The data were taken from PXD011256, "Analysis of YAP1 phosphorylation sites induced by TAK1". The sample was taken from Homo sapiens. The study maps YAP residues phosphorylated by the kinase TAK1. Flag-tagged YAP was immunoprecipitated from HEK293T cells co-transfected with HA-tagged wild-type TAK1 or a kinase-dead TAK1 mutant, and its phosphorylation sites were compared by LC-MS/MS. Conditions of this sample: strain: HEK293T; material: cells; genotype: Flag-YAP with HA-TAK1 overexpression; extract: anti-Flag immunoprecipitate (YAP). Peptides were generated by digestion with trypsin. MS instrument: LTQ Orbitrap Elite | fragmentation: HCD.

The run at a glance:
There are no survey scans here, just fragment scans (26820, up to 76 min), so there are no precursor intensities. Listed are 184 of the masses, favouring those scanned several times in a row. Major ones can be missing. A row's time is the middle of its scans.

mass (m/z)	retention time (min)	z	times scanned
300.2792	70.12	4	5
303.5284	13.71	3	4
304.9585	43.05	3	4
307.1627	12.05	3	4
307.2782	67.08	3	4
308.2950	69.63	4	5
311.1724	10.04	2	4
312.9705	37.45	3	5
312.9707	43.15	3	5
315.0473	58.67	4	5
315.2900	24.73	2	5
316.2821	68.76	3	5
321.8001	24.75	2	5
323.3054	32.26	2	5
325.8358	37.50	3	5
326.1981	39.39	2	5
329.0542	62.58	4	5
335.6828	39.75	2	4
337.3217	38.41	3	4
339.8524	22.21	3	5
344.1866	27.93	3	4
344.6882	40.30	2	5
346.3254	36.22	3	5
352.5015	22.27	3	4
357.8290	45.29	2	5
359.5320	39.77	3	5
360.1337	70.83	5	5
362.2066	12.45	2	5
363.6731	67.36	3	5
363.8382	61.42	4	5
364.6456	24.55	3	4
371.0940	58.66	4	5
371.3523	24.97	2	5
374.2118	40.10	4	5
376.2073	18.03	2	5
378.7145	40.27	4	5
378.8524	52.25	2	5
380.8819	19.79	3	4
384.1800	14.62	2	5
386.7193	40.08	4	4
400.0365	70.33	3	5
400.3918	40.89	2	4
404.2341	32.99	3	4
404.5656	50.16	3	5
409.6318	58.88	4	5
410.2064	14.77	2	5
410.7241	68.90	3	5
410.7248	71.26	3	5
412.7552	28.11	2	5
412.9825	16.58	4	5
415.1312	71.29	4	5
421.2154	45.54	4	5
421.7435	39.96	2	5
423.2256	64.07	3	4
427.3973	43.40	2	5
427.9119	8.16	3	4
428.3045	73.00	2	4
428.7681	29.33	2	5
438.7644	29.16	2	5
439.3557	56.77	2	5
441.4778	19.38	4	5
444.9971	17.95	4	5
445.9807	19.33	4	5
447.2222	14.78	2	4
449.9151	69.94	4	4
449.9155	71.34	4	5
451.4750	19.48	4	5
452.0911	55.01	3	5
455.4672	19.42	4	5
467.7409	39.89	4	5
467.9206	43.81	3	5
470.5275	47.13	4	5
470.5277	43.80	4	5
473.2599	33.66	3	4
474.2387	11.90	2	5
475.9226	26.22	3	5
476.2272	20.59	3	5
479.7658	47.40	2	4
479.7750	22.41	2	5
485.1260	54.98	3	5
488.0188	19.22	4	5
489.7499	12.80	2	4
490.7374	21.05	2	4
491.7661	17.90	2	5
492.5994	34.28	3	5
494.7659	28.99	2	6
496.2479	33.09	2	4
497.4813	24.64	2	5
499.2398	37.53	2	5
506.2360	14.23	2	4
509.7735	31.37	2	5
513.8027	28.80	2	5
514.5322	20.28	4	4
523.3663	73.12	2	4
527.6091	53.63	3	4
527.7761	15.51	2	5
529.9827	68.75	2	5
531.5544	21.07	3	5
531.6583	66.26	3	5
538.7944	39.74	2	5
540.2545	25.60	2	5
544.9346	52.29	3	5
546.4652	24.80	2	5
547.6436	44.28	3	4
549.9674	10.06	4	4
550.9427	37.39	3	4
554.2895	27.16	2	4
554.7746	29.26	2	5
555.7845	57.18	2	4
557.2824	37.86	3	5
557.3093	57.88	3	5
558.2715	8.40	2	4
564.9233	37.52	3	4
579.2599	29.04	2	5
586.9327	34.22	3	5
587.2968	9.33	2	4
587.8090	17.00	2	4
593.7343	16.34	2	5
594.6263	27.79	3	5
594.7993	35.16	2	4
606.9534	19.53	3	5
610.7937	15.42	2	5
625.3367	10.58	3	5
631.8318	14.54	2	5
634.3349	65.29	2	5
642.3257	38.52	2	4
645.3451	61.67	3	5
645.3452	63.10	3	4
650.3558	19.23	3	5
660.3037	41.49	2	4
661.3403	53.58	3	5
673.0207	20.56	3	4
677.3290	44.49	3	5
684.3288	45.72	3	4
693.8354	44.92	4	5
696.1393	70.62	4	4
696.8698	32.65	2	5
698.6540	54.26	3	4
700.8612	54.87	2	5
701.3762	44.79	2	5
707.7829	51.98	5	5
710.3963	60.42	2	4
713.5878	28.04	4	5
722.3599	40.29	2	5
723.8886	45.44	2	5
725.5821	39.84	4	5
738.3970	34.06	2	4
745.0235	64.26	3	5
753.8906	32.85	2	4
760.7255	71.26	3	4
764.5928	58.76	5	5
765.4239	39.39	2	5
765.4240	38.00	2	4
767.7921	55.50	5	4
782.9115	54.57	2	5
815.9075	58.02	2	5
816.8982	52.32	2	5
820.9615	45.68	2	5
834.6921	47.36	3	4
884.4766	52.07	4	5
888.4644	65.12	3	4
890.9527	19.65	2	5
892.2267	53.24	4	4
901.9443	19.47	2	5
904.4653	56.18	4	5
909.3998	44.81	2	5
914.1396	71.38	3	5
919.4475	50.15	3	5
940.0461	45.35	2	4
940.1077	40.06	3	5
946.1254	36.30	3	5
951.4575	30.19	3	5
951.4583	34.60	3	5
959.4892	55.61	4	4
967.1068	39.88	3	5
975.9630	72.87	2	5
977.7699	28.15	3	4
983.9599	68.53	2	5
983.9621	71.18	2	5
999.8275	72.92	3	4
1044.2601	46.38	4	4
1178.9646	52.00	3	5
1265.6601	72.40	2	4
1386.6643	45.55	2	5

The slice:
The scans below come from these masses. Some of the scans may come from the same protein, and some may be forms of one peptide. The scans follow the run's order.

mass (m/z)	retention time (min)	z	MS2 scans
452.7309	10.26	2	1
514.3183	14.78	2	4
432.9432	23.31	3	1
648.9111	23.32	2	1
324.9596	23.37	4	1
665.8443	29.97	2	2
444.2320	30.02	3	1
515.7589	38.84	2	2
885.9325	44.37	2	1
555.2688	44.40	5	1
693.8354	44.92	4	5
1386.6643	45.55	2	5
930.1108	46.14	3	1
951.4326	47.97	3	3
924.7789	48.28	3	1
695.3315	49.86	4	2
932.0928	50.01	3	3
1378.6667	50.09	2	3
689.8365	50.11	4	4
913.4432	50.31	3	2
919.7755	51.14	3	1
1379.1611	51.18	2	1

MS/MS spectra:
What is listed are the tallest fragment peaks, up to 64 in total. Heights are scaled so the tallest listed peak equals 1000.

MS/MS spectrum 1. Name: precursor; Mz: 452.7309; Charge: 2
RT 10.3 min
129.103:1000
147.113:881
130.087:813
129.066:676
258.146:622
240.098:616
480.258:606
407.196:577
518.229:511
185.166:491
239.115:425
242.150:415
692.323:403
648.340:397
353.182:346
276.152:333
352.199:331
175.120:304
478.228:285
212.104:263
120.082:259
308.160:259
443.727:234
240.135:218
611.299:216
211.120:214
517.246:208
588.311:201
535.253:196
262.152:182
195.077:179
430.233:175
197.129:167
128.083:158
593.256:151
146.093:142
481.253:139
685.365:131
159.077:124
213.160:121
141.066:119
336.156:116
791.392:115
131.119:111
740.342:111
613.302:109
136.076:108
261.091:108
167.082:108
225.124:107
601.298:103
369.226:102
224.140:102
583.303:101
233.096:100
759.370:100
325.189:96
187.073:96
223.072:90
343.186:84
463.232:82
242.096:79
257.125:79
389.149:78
Candidate sequences:
1. QQLQMEK	very strong
From: Transcriptional coactivator YAP1 (YAP1, P46937)
Annotated peaks:
y1-H2O	129.103
y1-NH3	130.087
y1	147.113
internal-ME-CO	233.096
b2-H2O	239.115
b2-NH3	240.098
internal-QL	242.150
b2	257.125
y2-H2O	258.146
internal-ME	261.091
y2	276.152
b3-H2O	352.199
b3-NH3	353.182
internal-QME	389.149
y3	407.196
p-H2O 2+	443.727
b4-H2O	480.258
y4-H2O	517.246
y4-NH3	518.229
y4	535.253
b5-H2O	611.299
y5	648.340
b6-H2O	740.342
y6-NH3	759.370

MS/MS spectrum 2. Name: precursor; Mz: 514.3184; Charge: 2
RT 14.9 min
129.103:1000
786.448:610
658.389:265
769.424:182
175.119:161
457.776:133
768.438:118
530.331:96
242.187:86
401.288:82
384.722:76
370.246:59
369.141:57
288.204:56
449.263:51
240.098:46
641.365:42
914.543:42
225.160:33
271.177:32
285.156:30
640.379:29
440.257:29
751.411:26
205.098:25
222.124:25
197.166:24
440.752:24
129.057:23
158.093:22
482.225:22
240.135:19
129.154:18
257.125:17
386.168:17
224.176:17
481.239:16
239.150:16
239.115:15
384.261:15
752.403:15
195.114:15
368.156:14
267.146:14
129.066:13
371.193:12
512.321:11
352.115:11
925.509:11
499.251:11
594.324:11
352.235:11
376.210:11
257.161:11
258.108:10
Candidate sequences:
1. LKQQELLR	very strong
From: Transcriptional coactivator YAP1 (YAP1, P46937)
Annotated peaks:
y1-NH3	158.093
y1	175.119
b2-H2O	224.176
b2-NH3	225.160
internal-QE-H2O	240.098
b2	242.187
internal-QQ	257.125
internal-KQ	257.161
internal-QE	258.108
y2-NH3	271.177
y2	288.204
b3-H2O	352.235
internal-QQE-H2O	368.156
b3	370.246
internal-QEL	371.193
y3-NH3	384.261
y6-H2O 2+	384.722
internal-QQE	386.168
y3	401.288
y7-NH3 2+	449.263
y7 2+	457.776
internal-QQEL	499.251
y4-H2O	512.321
y4	530.331
y5-H2O	640.379
y5-NH3	641.365
y5	658.389
y6-H2O	768.438
y6-NH3	769.424
y6	786.448
y7	914.543

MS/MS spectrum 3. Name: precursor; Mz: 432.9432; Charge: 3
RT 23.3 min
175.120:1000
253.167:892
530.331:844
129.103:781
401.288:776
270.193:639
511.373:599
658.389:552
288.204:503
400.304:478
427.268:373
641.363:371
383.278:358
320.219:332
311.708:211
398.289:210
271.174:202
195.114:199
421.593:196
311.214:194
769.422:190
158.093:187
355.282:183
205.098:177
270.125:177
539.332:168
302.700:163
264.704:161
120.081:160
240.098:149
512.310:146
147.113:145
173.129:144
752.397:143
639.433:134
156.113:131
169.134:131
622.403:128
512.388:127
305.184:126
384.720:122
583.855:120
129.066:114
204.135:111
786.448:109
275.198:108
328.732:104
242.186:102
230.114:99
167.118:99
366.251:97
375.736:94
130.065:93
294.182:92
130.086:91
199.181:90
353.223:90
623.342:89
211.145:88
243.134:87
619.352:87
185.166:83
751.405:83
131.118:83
Compared with scan 2, this peptide measures about 269.19 Da heavier. Shared peaks include that scan's y1, y2, y3, y4, y5 and y6. Moved by the same mass: that scan's b2 to 511.373 (b4 here), b3 to 639.433 (b5 here).
Candidate sequences:
1. LRLKQQELLR	very strong
From: Transcriptional coactivator YAP1 (YAP1, P46937)
Annotated peaks:
y1-NH3	158.093
y1	175.120
internal-LK	242.186
internal-EL	243.134
b2-NH3	253.167
b2	270.193
y2-NH3	271.174
y2	288.204
b5-H2O 2+	311.214
b5-NH3 2+	311.708
b5 2+	320.219
a3	355.282
b3-NH3	366.251
b6-NH3 2+	375.736
b3	383.278
y6-H2O 2+	384.720
internal-RLK	398.289
y3	401.288
p-NH3 3+	427.268
b4	511.373
y4	530.331
y9-NH3 2+	583.855
b5-NH3	622.403
b5	639.433
y5-NH3	641.363
y5	658.389
y6-NH3	769.422
y6	786.448

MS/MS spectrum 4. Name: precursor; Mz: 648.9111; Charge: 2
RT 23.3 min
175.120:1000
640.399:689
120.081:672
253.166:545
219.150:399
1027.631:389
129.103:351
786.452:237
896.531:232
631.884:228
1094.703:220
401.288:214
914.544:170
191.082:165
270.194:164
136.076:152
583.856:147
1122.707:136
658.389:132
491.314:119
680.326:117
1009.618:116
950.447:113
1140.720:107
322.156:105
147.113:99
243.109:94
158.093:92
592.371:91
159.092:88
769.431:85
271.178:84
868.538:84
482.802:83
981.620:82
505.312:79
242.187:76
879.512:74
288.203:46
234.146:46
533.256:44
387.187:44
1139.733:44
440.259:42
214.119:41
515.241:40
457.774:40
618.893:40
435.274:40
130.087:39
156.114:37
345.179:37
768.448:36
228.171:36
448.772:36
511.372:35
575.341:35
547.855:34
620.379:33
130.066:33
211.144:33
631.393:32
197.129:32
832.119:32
Same neutral mass as scan 3, at another charge and at about the same time. Shared peaks include that scan's b2, b4, y1, y2, y3, y5 and y6.
Candidate sequences:
1. LRLKQQELLR	very strong
From: Transcriptional coactivator YAP1 (YAP1, P46937)
Annotated peaks:
y1-NH3	158.093
y1	175.120
internal-LK	242.187
b2-NH3	253.166
b2	270.194
y2-NH3	271.178
y2	288.203
y3	401.288
b7-NH3 2+	440.259
b7 2+	448.772
y7 2+	457.774
b8 2+	505.312
b4	511.372
y9-NH3 2+	583.856
y9 2+	592.371
p-NH3 2+	640.399
y5	658.389
y6-H2O	768.448
y6-NH3	769.431
y6	786.452
a7	868.538
b7-NH3	879.512
b7	896.531
y7	914.544
a8	981.620
b8	1009.618
y8	1027.631
a9	1094.703
b9	1122.707

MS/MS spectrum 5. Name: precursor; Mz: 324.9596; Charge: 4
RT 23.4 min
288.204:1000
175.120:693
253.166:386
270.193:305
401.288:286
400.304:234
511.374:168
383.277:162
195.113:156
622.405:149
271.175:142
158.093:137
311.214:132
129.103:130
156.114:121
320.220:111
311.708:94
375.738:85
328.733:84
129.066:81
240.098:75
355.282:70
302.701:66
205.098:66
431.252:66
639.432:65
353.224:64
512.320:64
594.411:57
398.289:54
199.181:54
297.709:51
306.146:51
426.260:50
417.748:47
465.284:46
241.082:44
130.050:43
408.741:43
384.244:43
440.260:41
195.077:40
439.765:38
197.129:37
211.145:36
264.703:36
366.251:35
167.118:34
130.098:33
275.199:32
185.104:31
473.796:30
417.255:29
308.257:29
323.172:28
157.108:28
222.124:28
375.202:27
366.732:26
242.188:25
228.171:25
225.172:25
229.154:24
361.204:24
The same neutral mass as scan 3, at another charge and at about the same time. Recurring here: that scan's b2, b3, b4, b5, b5 2+, y1, y2 and y3.
Candidate sequences:
1. LRLKQQELLR	very strong
From: Transcriptional coactivator YAP1 (YAP1, P46937)
Annotated peaks:
y1-H2O	157.108
y1-NH3	158.093
y1	175.120
internal-LK	242.188
b2-NH3	253.166
b2	270.193
y2-NH3	271.175
y2	288.204
b5-H2O 2+	311.214
b5-NH3 2+	311.708
b5 2+	320.220
a3	355.282
b3-NH3	366.251
b6-NH3 2+	375.738
b3	383.277
internal-RLK	398.289
y3	401.288
b7-H2O 2+	439.765
b7-NH3 2+	440.260
b4	511.374
y4-H2O	512.320
b5-NH3	622.405
b5	639.432

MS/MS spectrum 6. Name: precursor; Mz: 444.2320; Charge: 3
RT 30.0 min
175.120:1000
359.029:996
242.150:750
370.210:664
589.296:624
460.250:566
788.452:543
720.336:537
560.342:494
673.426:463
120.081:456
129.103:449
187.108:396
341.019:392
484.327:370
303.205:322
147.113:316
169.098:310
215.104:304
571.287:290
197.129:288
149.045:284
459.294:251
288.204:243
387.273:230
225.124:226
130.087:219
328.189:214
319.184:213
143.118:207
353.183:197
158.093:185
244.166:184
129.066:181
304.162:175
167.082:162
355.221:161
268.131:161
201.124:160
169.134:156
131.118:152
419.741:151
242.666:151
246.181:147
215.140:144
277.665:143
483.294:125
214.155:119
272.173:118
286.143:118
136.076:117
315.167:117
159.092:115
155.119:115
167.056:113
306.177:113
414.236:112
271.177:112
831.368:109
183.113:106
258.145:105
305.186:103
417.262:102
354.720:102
Candidate sequences:
1. LQQLQMEK[+27.9949]ER	strong
From: Transcriptional coactivator YAP1 (YAP1, P46937)
Annotated peaks:
y1-NH3	158.093
y1	175.120
a2	214.155
b2-NH3	225.124
b2	242.150
y4-H2O 2+	286.143
y2	304.162
b3-NH3	353.183
b3	370.210
y3	460.250
b4	483.294
y4-H2O	571.287
y4	589.296
y5	720.336
y6-NH3	831.368

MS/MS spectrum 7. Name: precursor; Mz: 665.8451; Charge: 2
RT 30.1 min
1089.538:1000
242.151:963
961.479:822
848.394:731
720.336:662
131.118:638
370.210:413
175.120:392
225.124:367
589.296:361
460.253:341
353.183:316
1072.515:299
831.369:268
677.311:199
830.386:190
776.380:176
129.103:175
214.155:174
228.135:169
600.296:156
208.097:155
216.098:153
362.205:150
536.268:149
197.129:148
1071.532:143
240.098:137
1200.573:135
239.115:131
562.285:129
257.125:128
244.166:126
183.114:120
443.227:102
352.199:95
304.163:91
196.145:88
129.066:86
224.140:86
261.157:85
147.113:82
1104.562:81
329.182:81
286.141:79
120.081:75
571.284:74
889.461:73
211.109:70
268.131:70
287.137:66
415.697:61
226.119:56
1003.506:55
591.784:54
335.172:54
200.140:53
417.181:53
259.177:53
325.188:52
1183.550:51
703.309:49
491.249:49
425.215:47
The same neutral mass as scan 6, in a different charge state and at about the same time. Recurring here: scan 6's b2, b3, y1, y2, y3, y4 and y5.
Candidate sequences:
1. LQQLQMEK[+27.9949]ER	strong
From: Transcriptional coactivator YAP1 (YAP1, P46937)
Annotated peaks:
y1	175.120
a2	214.155
b2-H2O	224.140
b2-NH3	225.124
b2	242.151
internal-QQ	257.125
internal-EK[+27.9949]-H2O	268.131
internal-EK[+27.9949]	286.141
y2-NH3	287.137
y2	304.163
b3-H2O	352.199
b3-NH3	353.183
b3	370.210
y6-H2O 2+	415.697
internal-MEK[+27.9949]	417.181
y3-NH3	443.227
y3	460.253
y8-H2O 2+	536.268
y4-H2O	571.284
y4	589.296
y9-H2O 2+	600.296
y5-NH3	703.309
y5	720.336
y6-H2O	830.386
y6-NH3	831.369
y6	848.394
y7	961.479
y8-H2O	1071.532
y8-NH3	1072.515
y8	1089.538
y9-NH3	1200.573

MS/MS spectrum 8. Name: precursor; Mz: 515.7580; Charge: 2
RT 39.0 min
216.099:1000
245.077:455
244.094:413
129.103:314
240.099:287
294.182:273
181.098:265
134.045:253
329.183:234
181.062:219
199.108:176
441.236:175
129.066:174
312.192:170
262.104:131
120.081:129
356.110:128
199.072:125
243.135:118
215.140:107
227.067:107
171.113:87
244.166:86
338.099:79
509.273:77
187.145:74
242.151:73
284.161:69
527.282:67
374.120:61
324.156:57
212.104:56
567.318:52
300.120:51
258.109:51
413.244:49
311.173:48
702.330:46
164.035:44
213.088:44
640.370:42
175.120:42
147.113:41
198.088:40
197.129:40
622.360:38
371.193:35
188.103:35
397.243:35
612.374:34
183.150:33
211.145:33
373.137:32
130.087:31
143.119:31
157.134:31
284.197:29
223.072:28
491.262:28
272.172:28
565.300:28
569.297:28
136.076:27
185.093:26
Candidate sequences:
1. SQLPTLEQD	very strong
From: Transcriptional coactivator YAP1 (YAP1, P46937)
Annotated peaks:
y1	134.045
internal-PT-CO	171.113
internal-PT-H2O	181.098
internal-LP-CO	183.150
internal-TL-CO	187.145
a2	188.103
internal-TL-H2O	197.129
b2-H2O	198.088
b2-NH3	199.072
internal-PT	199.108
internal-LP	211.145
internal-TL	215.140
b2	216.099
internal-EQ-H2O	240.099
internal-QL	242.151
internal-LE	243.135
y2-H2O	244.094
y2-NH3	245.077
internal-EQ	258.109
y2	262.104
internal-LPT-H2O	294.182
b3-H2O	311.173
internal-LPT	312.192
b3	329.183
internal-LEQ	371.193
y3-H2O	373.137
y3-NH3	374.120
internal-PTLE	441.236
b5-H2O	509.273
b5	527.282
internal-PTLEQ	569.297
a6	612.374
b6-H2O	622.360
b6	640.370
y6	702.330

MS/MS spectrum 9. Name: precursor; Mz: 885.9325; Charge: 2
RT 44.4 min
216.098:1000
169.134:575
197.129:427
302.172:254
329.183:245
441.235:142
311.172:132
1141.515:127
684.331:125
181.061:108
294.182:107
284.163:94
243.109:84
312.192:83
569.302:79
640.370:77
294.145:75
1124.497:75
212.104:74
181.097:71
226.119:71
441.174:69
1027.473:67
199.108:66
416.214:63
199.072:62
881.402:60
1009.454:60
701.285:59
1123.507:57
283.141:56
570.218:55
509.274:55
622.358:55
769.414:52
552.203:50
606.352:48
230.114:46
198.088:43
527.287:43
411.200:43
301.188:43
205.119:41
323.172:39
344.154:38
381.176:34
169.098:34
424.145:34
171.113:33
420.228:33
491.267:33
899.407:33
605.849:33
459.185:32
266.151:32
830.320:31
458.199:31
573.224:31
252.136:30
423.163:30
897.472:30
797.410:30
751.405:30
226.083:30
Against scan 8, this peptide measures about 740.35 Da heavier. Shared peaks include scan 8's b2, b3, b5 and b6.
Candidate sequences:
1. SQLPTLEQDGGTQNPVS	very strong
From: Transcriptional coactivator YAP1 (YAP1, P46937)
Annotated peaks:
internal-PV-CO	169.134
internal-PT-CO	171.113
internal-PT-H2O	181.097
internal-PV	197.129
b2-H2O	198.088
b2-NH3	199.072
internal-PT	199.108
y2	205.119
internal-NP	212.104
b2	216.098
internal-TQ	230.114
internal-QN	243.109
y3-H2O	284.163
internal-LPT-H2O	294.182
a3	301.188
y3	302.172
b3-H2O	311.172
internal-LPT	312.192
b3	329.183
y4	416.214
internal-PTLE	441.235
b5-H2O	509.274
b5	527.287
b6-H2O	622.358
b6	640.370
y7-H2O	684.331
b7-H2O	751.405
b7	769.414
b8	897.472

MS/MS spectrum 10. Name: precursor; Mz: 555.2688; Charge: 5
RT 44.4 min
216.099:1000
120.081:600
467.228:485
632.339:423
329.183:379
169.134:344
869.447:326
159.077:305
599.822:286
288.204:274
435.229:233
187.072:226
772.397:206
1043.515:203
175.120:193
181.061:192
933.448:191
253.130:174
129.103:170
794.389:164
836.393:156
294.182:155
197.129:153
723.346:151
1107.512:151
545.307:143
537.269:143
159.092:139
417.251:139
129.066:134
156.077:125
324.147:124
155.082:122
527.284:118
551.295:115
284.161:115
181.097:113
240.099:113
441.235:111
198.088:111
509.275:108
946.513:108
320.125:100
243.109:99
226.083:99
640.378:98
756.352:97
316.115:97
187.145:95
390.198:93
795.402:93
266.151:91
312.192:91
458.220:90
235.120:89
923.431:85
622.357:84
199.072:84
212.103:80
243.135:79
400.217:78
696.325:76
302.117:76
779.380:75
Compared with scan 9, the neutral mass is about 1001.46 Da heavier. Recurring here: that scan's b2, b3 and b5.
Candidate sequences:
1. SQLPTLEQDGGTQNPVSSPGM[+15.9949]SQELR	very strong
From: Transcriptional coactivator YAP1 (YAP1, P46937)
Annotated peaks:
y1	175.120
b2-H2O	198.088
b2-NH3	199.072
b2	216.099
internal-PVS-H2O	266.151
internal-PVS	284.161
y2	288.204
internal-LPT-H2O	294.182
internal-PGM[+15.9949]	302.117
internal-LPT	312.192
b3	329.183
y3-NH3	400.217
y3	417.251
y8-CH4SO 2+	435.229
internal-PTLE	441.235
y8-H2O 2+	458.220
y8 2+	467.228
b5-H2O	509.275
b5	527.284
y4	545.307
b6-H2O	622.357
y5	632.339
y7-CH4SO	772.397
y6	779.380
y7	836.393
y8-CH4SO	869.447
y8	933.448
y10-CH4SO	1043.515
y10	1107.512

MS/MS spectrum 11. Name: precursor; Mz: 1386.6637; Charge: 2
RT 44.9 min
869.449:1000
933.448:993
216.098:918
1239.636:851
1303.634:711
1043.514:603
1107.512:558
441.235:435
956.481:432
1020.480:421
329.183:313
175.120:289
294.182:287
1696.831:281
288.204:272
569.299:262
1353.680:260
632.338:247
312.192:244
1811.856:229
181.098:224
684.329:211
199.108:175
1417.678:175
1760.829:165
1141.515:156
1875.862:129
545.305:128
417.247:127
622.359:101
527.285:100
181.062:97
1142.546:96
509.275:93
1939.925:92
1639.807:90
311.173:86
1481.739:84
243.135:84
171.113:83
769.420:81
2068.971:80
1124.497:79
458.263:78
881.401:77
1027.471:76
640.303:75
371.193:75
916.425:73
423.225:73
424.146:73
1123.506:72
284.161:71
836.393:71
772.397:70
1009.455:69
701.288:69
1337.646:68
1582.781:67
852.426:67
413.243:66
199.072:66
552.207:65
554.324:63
The same neutral mass as scan 10, at another charge. Recurring here: scan 10's y1, y2, y3, y4, y5, y7, y8 and y10.
Candidate sequences:
1. SQLPTLEQDGGTQNPVSSPGM[+15.9949]SQELR	very strong
From: Transcriptional coactivator YAP1 (YAP1, P46937)
Annotated peaks:
internal-PT-CO	171.113
y1	175.120
internal-PT-H2O	181.098
b2-NH3	199.072
internal-PT	199.108
b2	216.098
internal-LE	243.135
internal-PVS	284.161
y2	288.204
internal-LPT-H2O	294.182
b3-H2O	311.173
internal-LPT	312.192
b3	329.183
internal-LEQ	371.193
y3	417.247
internal-PTLE	441.235
b5-H2O	509.275
b5	527.285
y4	545.305
internal-PTLEQ	569.299
b6-H2O	622.359
y5	632.338
y7-CH4SO	772.397
y7	836.393
y8-CH4SO	869.449
y8-NH3	916.425
y8	933.448
y9-CH4SO	956.481
y9	1020.480
y10-CH4SO	1043.514
y10	1107.512
y12-CH4SO	1239.636
y12	1303.634
b13-H2O	1337.646
y13-CH4SO	1353.680
y13	1417.678
y14-CH4SO	1481.739
y15-CH4SO	1582.781
y16-CH4SO	1639.807
y17-CH4SO	1696.831
y17	1760.829
y18-CH4SO	1811.856
y18	1875.862
y19-CH4SO	1939.925
y20-CH4SO	2068.971

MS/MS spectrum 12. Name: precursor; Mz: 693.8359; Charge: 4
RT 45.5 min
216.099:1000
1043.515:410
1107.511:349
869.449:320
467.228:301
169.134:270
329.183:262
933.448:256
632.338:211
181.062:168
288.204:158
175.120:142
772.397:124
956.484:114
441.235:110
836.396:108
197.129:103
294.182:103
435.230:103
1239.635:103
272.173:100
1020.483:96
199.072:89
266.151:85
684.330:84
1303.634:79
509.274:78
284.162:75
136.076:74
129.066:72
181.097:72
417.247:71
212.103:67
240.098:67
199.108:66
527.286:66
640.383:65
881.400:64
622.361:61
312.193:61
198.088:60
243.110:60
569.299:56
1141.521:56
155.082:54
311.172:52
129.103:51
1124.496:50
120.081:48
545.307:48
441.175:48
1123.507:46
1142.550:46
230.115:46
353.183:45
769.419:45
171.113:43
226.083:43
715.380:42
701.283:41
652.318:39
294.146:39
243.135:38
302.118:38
The same neutral mass as scan 11, in a different charge state. Shared peaks include scan 11's y3, y4, y5, y7, y8, y9, y10 and y12.
Candidate sequences:
1. SQLPTLEQDGGTQNPVSSPGM[+15.9949]SQELR	very strong
From: Transcriptional coactivator YAP1 (YAP1, P46937)
Annotated peaks:
internal-PG	155.082
internal-PV-CO	169.134
internal-PT-CO	171.113
y1	175.120
internal-PT-H2O	181.097
internal-PV	197.129
b2-H2O	198.088
b2-NH3	199.072
internal-PT	199.108
internal-NP	212.103
b2	216.099
internal-TQ	230.115
internal-QN	243.110
internal-LE	243.135
internal-PVS-H2O	266.151
internal-PVS	284.162
y2	288.204
internal-LPT-H2O	294.182
internal-PGM[+15.9949]	302.118
b3-H2O	311.172
internal-LPT	312.193
b3	329.183
y3	417.247
y8-CH4SO 2+	435.230
internal-PTLE	441.235
y8 2+	467.228
b5-H2O	509.274
b5	527.286
y4	545.307
internal-PTLEQ	569.299
b6-H2O	622.361
y5	632.338
y12 2+	652.318
y6-CH4SO	715.380
y7-CH4SO	772.397
y7	836.396
y8-CH4SO	869.449
y8	933.448
y9-CH4SO	956.484
y9	1020.483
y10-CH4SO	1043.515
y10	1107.511
y12-CH4SO	1239.635
y12	1303.634

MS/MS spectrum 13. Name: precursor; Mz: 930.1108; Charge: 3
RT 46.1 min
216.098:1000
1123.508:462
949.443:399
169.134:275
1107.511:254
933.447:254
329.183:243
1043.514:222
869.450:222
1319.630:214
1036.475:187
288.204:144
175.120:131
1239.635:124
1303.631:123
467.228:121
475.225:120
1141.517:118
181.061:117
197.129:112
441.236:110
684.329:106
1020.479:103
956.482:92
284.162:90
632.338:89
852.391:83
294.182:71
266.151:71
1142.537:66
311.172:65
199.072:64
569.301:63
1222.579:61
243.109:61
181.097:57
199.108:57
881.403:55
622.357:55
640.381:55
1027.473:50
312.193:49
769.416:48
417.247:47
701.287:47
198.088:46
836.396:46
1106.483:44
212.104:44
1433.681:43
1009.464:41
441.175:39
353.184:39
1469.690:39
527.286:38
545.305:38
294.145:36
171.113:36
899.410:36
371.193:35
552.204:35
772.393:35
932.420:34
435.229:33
Against scan 12, this peptide measures about 16.00 Da heavier. The peaks in common include that scan's b2, b3, b5, y1, y2, y3, y4 and y5. Shifted by that mass, divided by the ion's charge: that scan's y7 to 852.391, y8 to 949.443, y8 2+ to 475.225, y9 to 1036.475, y10 to 1123.508.
Candidate sequences:
1. SQLPTLEQDGGTQNPVSSPGM[+31.9898]SQELR	strong
From: Transcriptional coactivator YAP1 (YAP1, P46937)
Annotated peaks:
internal-PV-CO	169.134
internal-PT-CO	171.113
y1	175.120
internal-PT-H2O	181.097
internal-PV	197.129
b2-H2O	198.088
b2-NH3	199.072
internal-PT	199.108
internal-NP	212.104
b2	216.098
internal-QN	243.109
internal-PVS-H2O	266.151
internal-PVS	284.162
y2	288.204
internal-LPT-H2O	294.182
b3-H2O	311.172
internal-LPT	312.193
b3	329.183
internal-LEQ-H2O	353.184
internal-LEQ	371.193
y3	417.247
internal-PTLE	441.236
y8 2+	475.225
b5	527.286
y4	545.305
b6-H2O	622.357
y5	632.338
b7	769.416
y7	852.391
y8-NH3	932.420
y8	949.443
y9	1036.475
y10-NH3	1106.483
y10	1123.508
y11	1222.579
y12	1319.630
y13	1433.681
b14	1469.690

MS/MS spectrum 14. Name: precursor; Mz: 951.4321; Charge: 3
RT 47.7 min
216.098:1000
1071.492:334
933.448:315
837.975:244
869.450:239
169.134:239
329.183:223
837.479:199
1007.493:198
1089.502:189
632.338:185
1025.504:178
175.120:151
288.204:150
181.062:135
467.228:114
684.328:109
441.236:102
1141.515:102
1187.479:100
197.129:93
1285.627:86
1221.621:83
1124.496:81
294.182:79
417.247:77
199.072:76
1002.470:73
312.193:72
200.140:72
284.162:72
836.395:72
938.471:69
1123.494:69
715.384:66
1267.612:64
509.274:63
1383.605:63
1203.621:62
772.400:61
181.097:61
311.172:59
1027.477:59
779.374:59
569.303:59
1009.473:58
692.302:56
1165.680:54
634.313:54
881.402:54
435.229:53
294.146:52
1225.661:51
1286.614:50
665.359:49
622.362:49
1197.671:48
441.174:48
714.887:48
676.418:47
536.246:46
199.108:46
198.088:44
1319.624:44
Against scan 12, this peptide measures about 79.96 Da heavier. Recurring here: that scan's b3, y1, y2, y3, y5, y7, y8 and y8 2+. Moved by the same mass, divided by the ion's charge: that scan's y10 to 1187.479, y12 to 1383.605, y12 2+ to 692.302.
Candidate sequences:
1. SQLPTLEQDGGTQNPVSS[+79.9663]PGM[+15.9949]SQELR	strong
From: Transcriptional coactivator YAP1 (YAP1, P46937)
Annotated peaks:
internal-PV-CO	169.134
y1	175.120
internal-PT-H2O	181.097
internal-PV	197.129
b2-H2O	198.088
b2-NH3	199.072
internal-PT	199.108
b2	216.098
internal-PVS	284.162
y2	288.204
internal-LPT-H2O	294.182
b3-H2O	311.172
internal-LPT	312.193
b3	329.183
y3	417.247
y8-CH4SO 2+	435.229
internal-PTLE	441.236
y8 2+	467.228
b5-H2O	509.274
b6-H2O	622.362
y5	632.338
y12 2+	692.302
y7-CH4SO	772.400
y6	779.374
y7	836.395
y8-CH4SO	869.450
y8	933.448
y9-H3PO4	1002.470
y10-H3PO4	1089.502
y10	1187.479
y12-H3PO4	1285.627
y12	1383.605

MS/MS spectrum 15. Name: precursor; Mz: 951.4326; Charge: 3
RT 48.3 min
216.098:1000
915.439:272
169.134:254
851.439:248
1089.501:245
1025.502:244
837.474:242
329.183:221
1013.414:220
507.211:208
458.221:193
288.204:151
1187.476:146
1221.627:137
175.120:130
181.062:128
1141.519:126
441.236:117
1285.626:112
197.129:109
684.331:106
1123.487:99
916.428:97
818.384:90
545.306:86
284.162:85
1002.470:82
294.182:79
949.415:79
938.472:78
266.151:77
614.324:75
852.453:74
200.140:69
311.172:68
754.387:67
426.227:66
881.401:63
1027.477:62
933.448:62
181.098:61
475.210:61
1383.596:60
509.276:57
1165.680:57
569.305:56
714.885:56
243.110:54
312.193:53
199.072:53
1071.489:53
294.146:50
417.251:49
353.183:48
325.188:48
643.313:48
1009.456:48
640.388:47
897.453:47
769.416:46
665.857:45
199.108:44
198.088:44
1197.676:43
Same precursor as scan 14. A modification may sit on another residue here, which would move the fragments between the two sites. Shared peaks include that scan's b2, b3, y1, y2, y3, y10 and y12.
Candidate sequences:
1. SQLPTLEQDGGTQNPVSSPGM[+15.9949]S[+79.9663]QELR	strong
From: Transcriptional coactivator YAP1 (YAP1, P46937)
Annotated peaks:
internal-PV-CO	169.134
y1	175.120
internal-PT-H2O	181.098
internal-PV	197.129
b2-H2O	198.088
b2-NH3	199.072
internal-PT	199.108
b2	216.098
internal-QN	243.110
internal-PVS-H2O	266.151
internal-PVS	284.162
y2	288.204
internal-LPT-H2O	294.182
b3-H2O	311.172
internal-LPT	312.193
b3	329.183
y3	417.251
internal-PTLE	441.236
y8-H3PO4 2+	458.221
y8-CH4SO 2+	475.210
y8 2+	507.211
b5-H2O	509.276
y4	545.306
y5-H3PO4	614.324
y12-H3PO4 2+	643.313
b7	769.416
y7-H3PO4	818.384
y8-H3PO4	915.439
y8-CH4SO	949.415
y9-H3PO4	1002.470
y8	1013.414
y10-H3PO4	1089.501
y10-CH4SO	1123.487
y10	1187.476
y12-H3PO4	1285.626
y12	1383.596

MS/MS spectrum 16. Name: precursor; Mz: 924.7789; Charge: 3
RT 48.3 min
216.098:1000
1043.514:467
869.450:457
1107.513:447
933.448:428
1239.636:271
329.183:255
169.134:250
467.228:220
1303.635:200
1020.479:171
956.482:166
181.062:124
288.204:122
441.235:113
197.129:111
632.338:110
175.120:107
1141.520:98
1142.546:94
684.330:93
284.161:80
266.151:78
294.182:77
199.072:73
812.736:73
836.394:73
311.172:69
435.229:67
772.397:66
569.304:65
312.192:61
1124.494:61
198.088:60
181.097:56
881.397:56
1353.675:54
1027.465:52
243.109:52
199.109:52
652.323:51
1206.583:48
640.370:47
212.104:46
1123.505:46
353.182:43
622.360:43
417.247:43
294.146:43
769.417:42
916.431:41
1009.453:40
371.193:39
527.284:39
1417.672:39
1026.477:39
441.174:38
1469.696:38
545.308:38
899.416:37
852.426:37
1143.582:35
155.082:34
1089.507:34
Same neutral mass as scan 12, at another charge, but 3 min later. Recurring here: that scan's y5, y7, y8, y8 2+, y9, y10, y12 and y12 2+.
Candidate sequences:
1. SQLPTLEQDGGTQNPVSSPGM[+15.9949]SQELR	very strong
From: Transcriptional coactivator YAP1 (YAP1, P46937)
Annotated peaks:
internal-PG	155.082
internal-PV-CO	169.134
y1	175.120
internal-PT-H2O	181.097
internal-PV	197.129
b2-H2O	198.088
b2-NH3	199.072
internal-PT	199.109
internal-NP	212.104
b2	216.098
internal-QN	243.109
internal-PVS-H2O	266.151
internal-PVS	284.161
y2	288.204
internal-LPT-H2O	294.182
b3-H2O	311.172
internal-LPT	312.192
b3	329.183
internal-LEQ-H2O	353.182
internal-LEQ	371.193
y3	417.247
y8-CH4SO 2+	435.229
internal-PTLE	441.235
y8 2+	467.228
b5	527.284
y4	545.308
b6-H2O	622.360
y5	632.338
b6	640.370
y12 2+	652.323
b7	769.417
y7-CH4SO	772.397
y7	836.394
y8-CH4SO	869.450
y8-NH3	916.431
y8	933.448
y9-CH4SO	956.482
y9	1020.479
y10-CH4SO	1043.514
y10-H2O	1089.507
y10	1107.513
y11	1206.583
y12-CH4SO	1239.636
y12	1303.635
y13-CH4SO	1353.675
y13	1417.672
b14	1469.696

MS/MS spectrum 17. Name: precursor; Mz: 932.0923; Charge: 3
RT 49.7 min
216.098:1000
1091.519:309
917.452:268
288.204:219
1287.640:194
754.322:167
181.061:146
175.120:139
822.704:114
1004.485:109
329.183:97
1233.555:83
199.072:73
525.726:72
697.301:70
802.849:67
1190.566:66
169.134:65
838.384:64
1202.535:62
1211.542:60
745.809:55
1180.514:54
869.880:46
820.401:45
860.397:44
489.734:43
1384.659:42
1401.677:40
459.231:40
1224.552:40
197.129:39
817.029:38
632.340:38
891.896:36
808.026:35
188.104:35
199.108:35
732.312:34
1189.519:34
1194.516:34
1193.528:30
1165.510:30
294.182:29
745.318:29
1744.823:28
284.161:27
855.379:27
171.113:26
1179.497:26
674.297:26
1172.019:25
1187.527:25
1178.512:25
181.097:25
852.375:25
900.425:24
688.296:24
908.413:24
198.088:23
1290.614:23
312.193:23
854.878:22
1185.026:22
Compared with scan 13, the neutral mass is about 5.94 Da heavier. Shared peaks include scan 13's b2, b3, y1, y2 and y5.
Candidate sequences:
1. SQLPTLEQDGGTQNPVSSPGMSQELR with a calcium ion in place of two protons (+37.947 Da) (unlocalised)	strong
From: Transcriptional coactivator YAP1 (YAP1, P46937)
Annotated peaks:
internal-PV-CO	169.134
internal-PT-CO	171.113
y1	175.120
internal-PT-H2O	181.097
a2	188.104
internal-PV	197.129
b2-H2O	198.088
b2-NH3	199.072
internal-PT	199.108
b2	216.098
internal-PVS	284.161
y2	288.204
internal-LPT-H2O	294.182
internal-LPT	312.193
b3	329.183
y8 2+	459.231
y5	632.340
y7	820.401
y23 3+	822.704
y24 3+	860.397
y8-NH3	900.425
y8	917.452
y9	1004.485
y10	1091.519
y22 2+	1185.026
y23-H2O 2+	1224.552
y23 2+	1233.555
y12	1287.640
y13-NH3	1384.659
y13	1401.677
y17	1744.823

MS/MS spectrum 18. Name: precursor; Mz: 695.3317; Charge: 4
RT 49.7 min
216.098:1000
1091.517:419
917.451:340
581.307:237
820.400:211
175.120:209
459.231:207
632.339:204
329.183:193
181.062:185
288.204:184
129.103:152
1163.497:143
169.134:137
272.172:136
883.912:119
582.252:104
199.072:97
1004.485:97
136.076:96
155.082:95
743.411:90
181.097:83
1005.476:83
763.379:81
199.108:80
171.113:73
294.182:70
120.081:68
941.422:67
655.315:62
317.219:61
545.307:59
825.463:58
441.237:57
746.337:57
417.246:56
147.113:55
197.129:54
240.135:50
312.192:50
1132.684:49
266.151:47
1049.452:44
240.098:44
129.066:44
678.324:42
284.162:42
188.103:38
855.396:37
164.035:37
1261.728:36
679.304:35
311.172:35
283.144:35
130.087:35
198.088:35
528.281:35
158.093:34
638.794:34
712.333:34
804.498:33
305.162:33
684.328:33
Candidate sequences: unidentified

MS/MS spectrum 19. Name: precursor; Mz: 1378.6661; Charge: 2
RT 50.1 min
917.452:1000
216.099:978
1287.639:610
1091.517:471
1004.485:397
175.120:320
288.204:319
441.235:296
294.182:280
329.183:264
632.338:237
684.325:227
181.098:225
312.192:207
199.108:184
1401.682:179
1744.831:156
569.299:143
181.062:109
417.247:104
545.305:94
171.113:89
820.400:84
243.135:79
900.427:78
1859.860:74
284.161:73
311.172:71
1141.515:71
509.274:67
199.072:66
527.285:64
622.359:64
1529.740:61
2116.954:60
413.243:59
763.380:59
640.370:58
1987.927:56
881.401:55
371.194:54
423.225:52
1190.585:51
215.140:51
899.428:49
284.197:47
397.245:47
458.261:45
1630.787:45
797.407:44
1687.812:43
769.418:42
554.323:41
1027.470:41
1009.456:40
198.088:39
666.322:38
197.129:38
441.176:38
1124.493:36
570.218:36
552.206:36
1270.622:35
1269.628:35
Compared with scan 10, this peptide measures about 15.99 Da lighter. Shared peaks include scan 10's b2, b3, b5, y1, y2, y3, y4 and y5. Moved by the same mass: that scan's y6 to 763.380, y7 to 820.400, y8 to 917.452, y10 to 1091.517.
Candidate sequences:
1. SQLPTLEQDGGTQNPVSSPGMSQELR	very strong
From: Transcriptional coactivator YAP1 (YAP1, P46937)
Annotated peaks:
internal-PT-CO	171.113
y1	175.120
internal-PT-H2O	181.098
internal-PV	197.129
b2-H2O	198.088
b2-NH3	199.072
internal-PT	199.108
internal-TL	215.140
b2	216.099
internal-LE	243.135
internal-PVS	284.161
y2	288.204
internal-LPT-H2O	294.182
b3-H2O	311.172
internal-LPT	312.192
b3	329.183
internal-LEQ	371.194
y3	417.247
internal-PTLE	441.235
b5-H2O	509.274
b5	527.285
y4	545.305
b6-H2O	622.359
y5	632.338
b6	640.370
internal-PTLEQD	684.325
y6	763.380
b7	769.418
y7	820.400
y8-NH3	900.427
y8	917.452
y9	1004.485
y10	1091.517
y11	1190.585
y12-H2O	1269.628
y12-NH3	1270.622
y12	1287.639
y13	1401.682
y14	1529.740
y15	1630.787
y16	1687.812
y17	1744.831
y18	1859.860
y19	1987.927
y20	2116.954

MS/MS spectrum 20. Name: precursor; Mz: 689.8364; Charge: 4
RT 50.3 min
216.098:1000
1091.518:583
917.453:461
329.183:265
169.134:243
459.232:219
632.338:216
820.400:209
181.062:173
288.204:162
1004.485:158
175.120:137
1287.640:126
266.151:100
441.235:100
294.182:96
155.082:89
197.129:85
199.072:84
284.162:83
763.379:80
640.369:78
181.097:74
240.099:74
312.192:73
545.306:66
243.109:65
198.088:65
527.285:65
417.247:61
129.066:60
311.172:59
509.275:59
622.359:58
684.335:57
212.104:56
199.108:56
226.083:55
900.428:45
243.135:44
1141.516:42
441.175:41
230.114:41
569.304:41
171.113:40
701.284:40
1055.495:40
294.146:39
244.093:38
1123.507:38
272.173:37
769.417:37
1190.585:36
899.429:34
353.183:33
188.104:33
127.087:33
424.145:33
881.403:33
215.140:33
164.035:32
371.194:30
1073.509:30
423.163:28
The same neutral mass as scan 19, at another charge and at about the same time. Recurring here: that scan's y5, y6, y7, y8, y9, y10, y11 and y12.
Candidate sequences:
1. SQLPTLEQDGGTQNPVSSPGMSQELR	very strong
From: Transcriptional coactivator YAP1 (YAP1, P46937)
Annotated peaks:
internal-PG-CO	127.087
internal-PG	155.082
internal-PV-CO	169.134
internal-PT-CO	171.113
y1	175.120
internal-PT-H2O	181.097
a2	188.104
internal-PV	197.129
b2-H2O	198.088
b2-NH3	199.072
internal-PT	199.108
internal-NP	212.104
internal-TL	215.140
b2	216.098
internal-TQ	230.114
internal-QN	243.109
internal-LE	243.135
internal-QD	244.093
internal-PVS-H2O	266.151
internal-PVS	284.162
y2	288.204
internal-LPT-H2O	294.182
b3-H2O	311.172
internal-LPT	312.192
b3	329.183
internal-LEQ-H2O	353.183
internal-LEQ	371.194
y3	417.247
internal-PTLE	441.235
y8 2+	459.232
b5-H2O	509.275
b5	527.285
y4	545.306
b6-H2O	622.359
y5	632.338
b6	640.369
y6	763.379
b7	769.417
y7	820.400
y8-NH3	900.428
y8	917.453
y9	1004.485
y10-H2O	1073.509
y10	1091.518
y11	1190.585
y12	1287.640

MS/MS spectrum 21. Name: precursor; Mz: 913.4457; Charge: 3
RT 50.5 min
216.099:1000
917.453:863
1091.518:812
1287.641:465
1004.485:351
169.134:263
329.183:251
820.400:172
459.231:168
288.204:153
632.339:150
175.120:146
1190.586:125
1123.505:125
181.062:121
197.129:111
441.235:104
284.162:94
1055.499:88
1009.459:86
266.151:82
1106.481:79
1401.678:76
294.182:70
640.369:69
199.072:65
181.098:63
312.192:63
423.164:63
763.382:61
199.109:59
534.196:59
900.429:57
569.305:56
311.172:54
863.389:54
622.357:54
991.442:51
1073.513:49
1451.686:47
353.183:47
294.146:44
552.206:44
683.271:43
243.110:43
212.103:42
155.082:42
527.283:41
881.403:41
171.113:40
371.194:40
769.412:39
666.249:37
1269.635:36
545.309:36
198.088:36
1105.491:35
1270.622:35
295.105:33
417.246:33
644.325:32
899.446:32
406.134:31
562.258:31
Candidate sequences:
1. SQLPTLEQD[-18.0106]GGTQNPVSSPGMSQELR	weak
2. SQLPTLEQDGGT[-18.0106]QNPVSSPGMSQELR	weak
The doubt is over which residue is modified.
From: Transcriptional coactivator YAP1 (YAP1, P46937)
Annotated peaks under the best match:
internal-PG	155.082
internal-PV-CO	169.134
internal-PT-CO	171.113
y1	175.120
internal-PT-H2O	181.098
internal-PV	197.129
b2-H2O	198.088
b2-NH3	199.072
internal-PT	199.109
internal-NP	212.103
b2	216.099
internal-QN	243.110
internal-PVS-H2O	266.151
internal-PVS	284.162
y2	288.204
internal-LPT-H2O	294.182
b3-H2O	311.172
internal-LPT	312.192
b3	329.183
internal-LEQ-H2O	353.183
internal-LEQ	371.194
y3	417.246
internal-PTLE	441.235
y8 2+	459.231
b5	527.283
y4	545.309
b6-H2O	622.357
y5	632.339
b6	640.369
y12 2+	644.325
y6	763.382
b7	769.412
y7	820.400
y8-H2O	899.446
y8-NH3	900.429
y8	917.453
y9	1004.485
y10-H2O	1073.513
y10	1091.518
y11	1190.586
y12-H2O	1269.635
y12-NH3	1270.622
y12	1287.641
y13	1401.678
b14	1451.686

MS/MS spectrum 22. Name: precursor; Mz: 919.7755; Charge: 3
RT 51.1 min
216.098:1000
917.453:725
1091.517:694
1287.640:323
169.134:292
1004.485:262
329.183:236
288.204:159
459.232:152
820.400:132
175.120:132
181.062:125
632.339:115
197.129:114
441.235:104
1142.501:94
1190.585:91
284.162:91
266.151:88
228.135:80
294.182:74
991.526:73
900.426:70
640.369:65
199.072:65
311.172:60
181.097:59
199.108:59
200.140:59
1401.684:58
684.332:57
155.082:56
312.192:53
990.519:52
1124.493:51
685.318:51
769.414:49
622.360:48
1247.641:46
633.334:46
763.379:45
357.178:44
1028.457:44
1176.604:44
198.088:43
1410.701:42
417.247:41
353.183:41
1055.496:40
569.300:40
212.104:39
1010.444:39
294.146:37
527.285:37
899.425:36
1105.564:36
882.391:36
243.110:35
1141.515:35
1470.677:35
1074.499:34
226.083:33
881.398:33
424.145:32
Candidate sequences:
1. SQLPTLEQ[+0.9840]DGGTQNPVSSPGMSQELR	weak
2. SQLPTLEQDGGTQ[+0.9840]NPVSSPGMSQELR	weak
3. SQLPTLEQDGGTQN[+0.9840]PVSSPGMSQELR	very weak
The doubt is over which residue is modified.
From: Transcriptional coactivator YAP1 (YAP1, P46937)
Annotated peaks under the best match:
internal-PG	155.082
internal-PV-CO	169.134
y1	175.120
internal-PT-H2O	181.097
internal-PV	197.129
b2-H2O	198.088
b2-NH3	199.072
internal-PT	199.108
internal-NP	212.104
b2	216.098
internal-QN	243.110
internal-PVS-H2O	266.151
internal-PVS	284.162
y2	288.204
internal-LPT-H2O	294.182
b3-H2O	311.172
internal-LPT	312.192
b3	329.183
y3	417.247
internal-PTLE	441.235
y8 2+	459.232
b5	527.285
b6-H2O	622.360
y5	632.339
b6	640.369
y6	763.379
b7	769.414
y7	820.400
y8-NH3	900.426
y8	917.453
y9	1004.485
y10-NH3	1074.499
y10	1091.517
y11	1190.585
y12	1287.640
y13	1401.684
b14	1470.677

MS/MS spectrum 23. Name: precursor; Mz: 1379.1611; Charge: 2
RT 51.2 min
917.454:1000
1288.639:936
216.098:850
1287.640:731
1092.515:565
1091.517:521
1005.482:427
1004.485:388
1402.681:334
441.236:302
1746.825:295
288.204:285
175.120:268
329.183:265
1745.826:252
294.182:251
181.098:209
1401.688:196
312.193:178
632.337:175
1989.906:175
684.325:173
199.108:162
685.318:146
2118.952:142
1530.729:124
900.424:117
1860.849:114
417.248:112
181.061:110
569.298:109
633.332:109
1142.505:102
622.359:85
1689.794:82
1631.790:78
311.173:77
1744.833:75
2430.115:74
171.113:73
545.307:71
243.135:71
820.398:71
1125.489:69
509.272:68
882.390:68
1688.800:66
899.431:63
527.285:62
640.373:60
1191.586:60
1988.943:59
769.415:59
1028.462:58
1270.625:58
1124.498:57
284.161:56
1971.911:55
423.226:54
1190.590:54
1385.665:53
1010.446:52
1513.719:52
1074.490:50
Compared with scan 19, this peptide measures about 0.99 Da heavier. Recurring here: that scan's y4, y5, y7, y8, y9, y10, y11 and y12. Shifted by that mass: scan 19's y13 to 1402.681, y14 to 1530.729, y15 to 1631.790, y16 to 1688.800, y17 to 1745.826.
Candidate sequences:
1. SQLPTLEQDGGTQN[+0.9840]PVSSPGMSQELR	moderate
2. SQLPTLEQDGGTQ[+0.9840]NPVSSPGMSQELR	very weak
The doubt is over which residue is modified.
From: Transcriptional coactivator YAP1 (YAP1, P46937)
Annotated peaks under the best match:
internal-PT-CO	171.113
y1	175.120
internal-PT-H2O	181.098
internal-PT	199.108
b2	216.098
internal-LE	243.135
internal-PVS	284.161
y2	288.204
internal-LPT-H2O	294.182
b3-H2O	311.173
internal-LPT	312.193
b3	329.183
y3	417.248
internal-PTLE	441.236
b5-H2O	509.272
b5	527.285
y4	545.307
internal-PTLEQ	569.298
b6-H2O	622.359
y5	632.337
b6	640.373
internal-PTLEQD	684.325
b7	769.415
y7	820.398
y8-NH3	900.424
y8	917.454
y9	1004.485
y9 13C	1005.482
y10-NH3	1074.490
y10	1091.517
y10 13C	1092.515
y11	1190.590
y11 13C	1191.586
y12-NH3	1270.625
y12	1287.640
y12 13C	1288.639
y13	1402.681
y14-NH3	1513.719
y14	1530.729
y15	1631.790
y16	1688.800
y16 13C	1689.794
y17	1745.826
y17 13C	1746.825
y18	1860.849

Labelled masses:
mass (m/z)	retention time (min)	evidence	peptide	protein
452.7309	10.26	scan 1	QQLQMEK	YAP1
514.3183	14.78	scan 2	LKQQELLR	YAP1
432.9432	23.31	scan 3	LRLKQQELLR	YAP1
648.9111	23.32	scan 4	LRLKQQELLR	YAP1
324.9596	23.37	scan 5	LRLKQQELLR	YAP1
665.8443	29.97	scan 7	LQQLQMEK[+27.9949]ER	YAP1
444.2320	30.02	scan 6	LQQLQMEK[+27.9949]ER	YAP1
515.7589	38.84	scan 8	SQLPTLEQD	YAP1
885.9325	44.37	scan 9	SQLPTLEQDGGTQNPVS	YAP1
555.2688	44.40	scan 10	SQLPTLEQDGGTQNPVSSPGM[+15.9949]SQELR	YAP1
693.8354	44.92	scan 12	SQLPTLEQDGGTQNPVSSPGM[+15.9949]SQELR	YAP1
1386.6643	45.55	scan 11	SQLPTLEQDGGTQNPVSSPGM[+15.9949]SQELR	YAP1
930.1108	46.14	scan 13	SQLPTLEQDGGTQNPVSSPGM[+31.9898]SQELR	YAP1
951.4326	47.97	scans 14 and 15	SQLPTLEQDGGTQNPVSSPGM[+15.9949]S[+79.9663]QELR	YAP1
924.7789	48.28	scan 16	SQLPTLEQDGGTQNPVSSPGM[+15.9949]SQELR	YAP1
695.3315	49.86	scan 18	unknown	-
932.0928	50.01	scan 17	SQLPTLEQDGGTQNPVSSPGMSQELR with a calcium ion in place of two protons (+37.947 Da) (unlocalised)	YAP1
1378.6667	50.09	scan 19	SQLPTLEQDGGTQNPVSSPGMSQELR	YAP1
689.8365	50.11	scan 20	SQLPTLEQDGGTQNPVSSPGMSQELR	YAP1
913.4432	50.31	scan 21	SQLPTLEQD[-18.0106]GGTQNPVSSPGMSQELR (site uncertain)	YAP1
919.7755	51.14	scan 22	SQLPTLEQ[+0.9840]DGGTQNPVSSPGMSQELR (site uncertain)	YAP1
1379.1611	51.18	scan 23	SQLPTLEQDGGTQN[+0.9840]PVSSPGMSQELR (site uncertain)	YAP1

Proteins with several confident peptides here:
- Scans 1, 2, 3, 4, 5, 6, 7, 8, 9, 10, 11, 12, 13, 14, 15, 16, 17, 19, 20, 21, 22 and 23: 7 peptides of Transcriptional coactivator YAP1 (YAP1, P46937). These scans cover residues 308-327 and 350-375 of its 504 residues.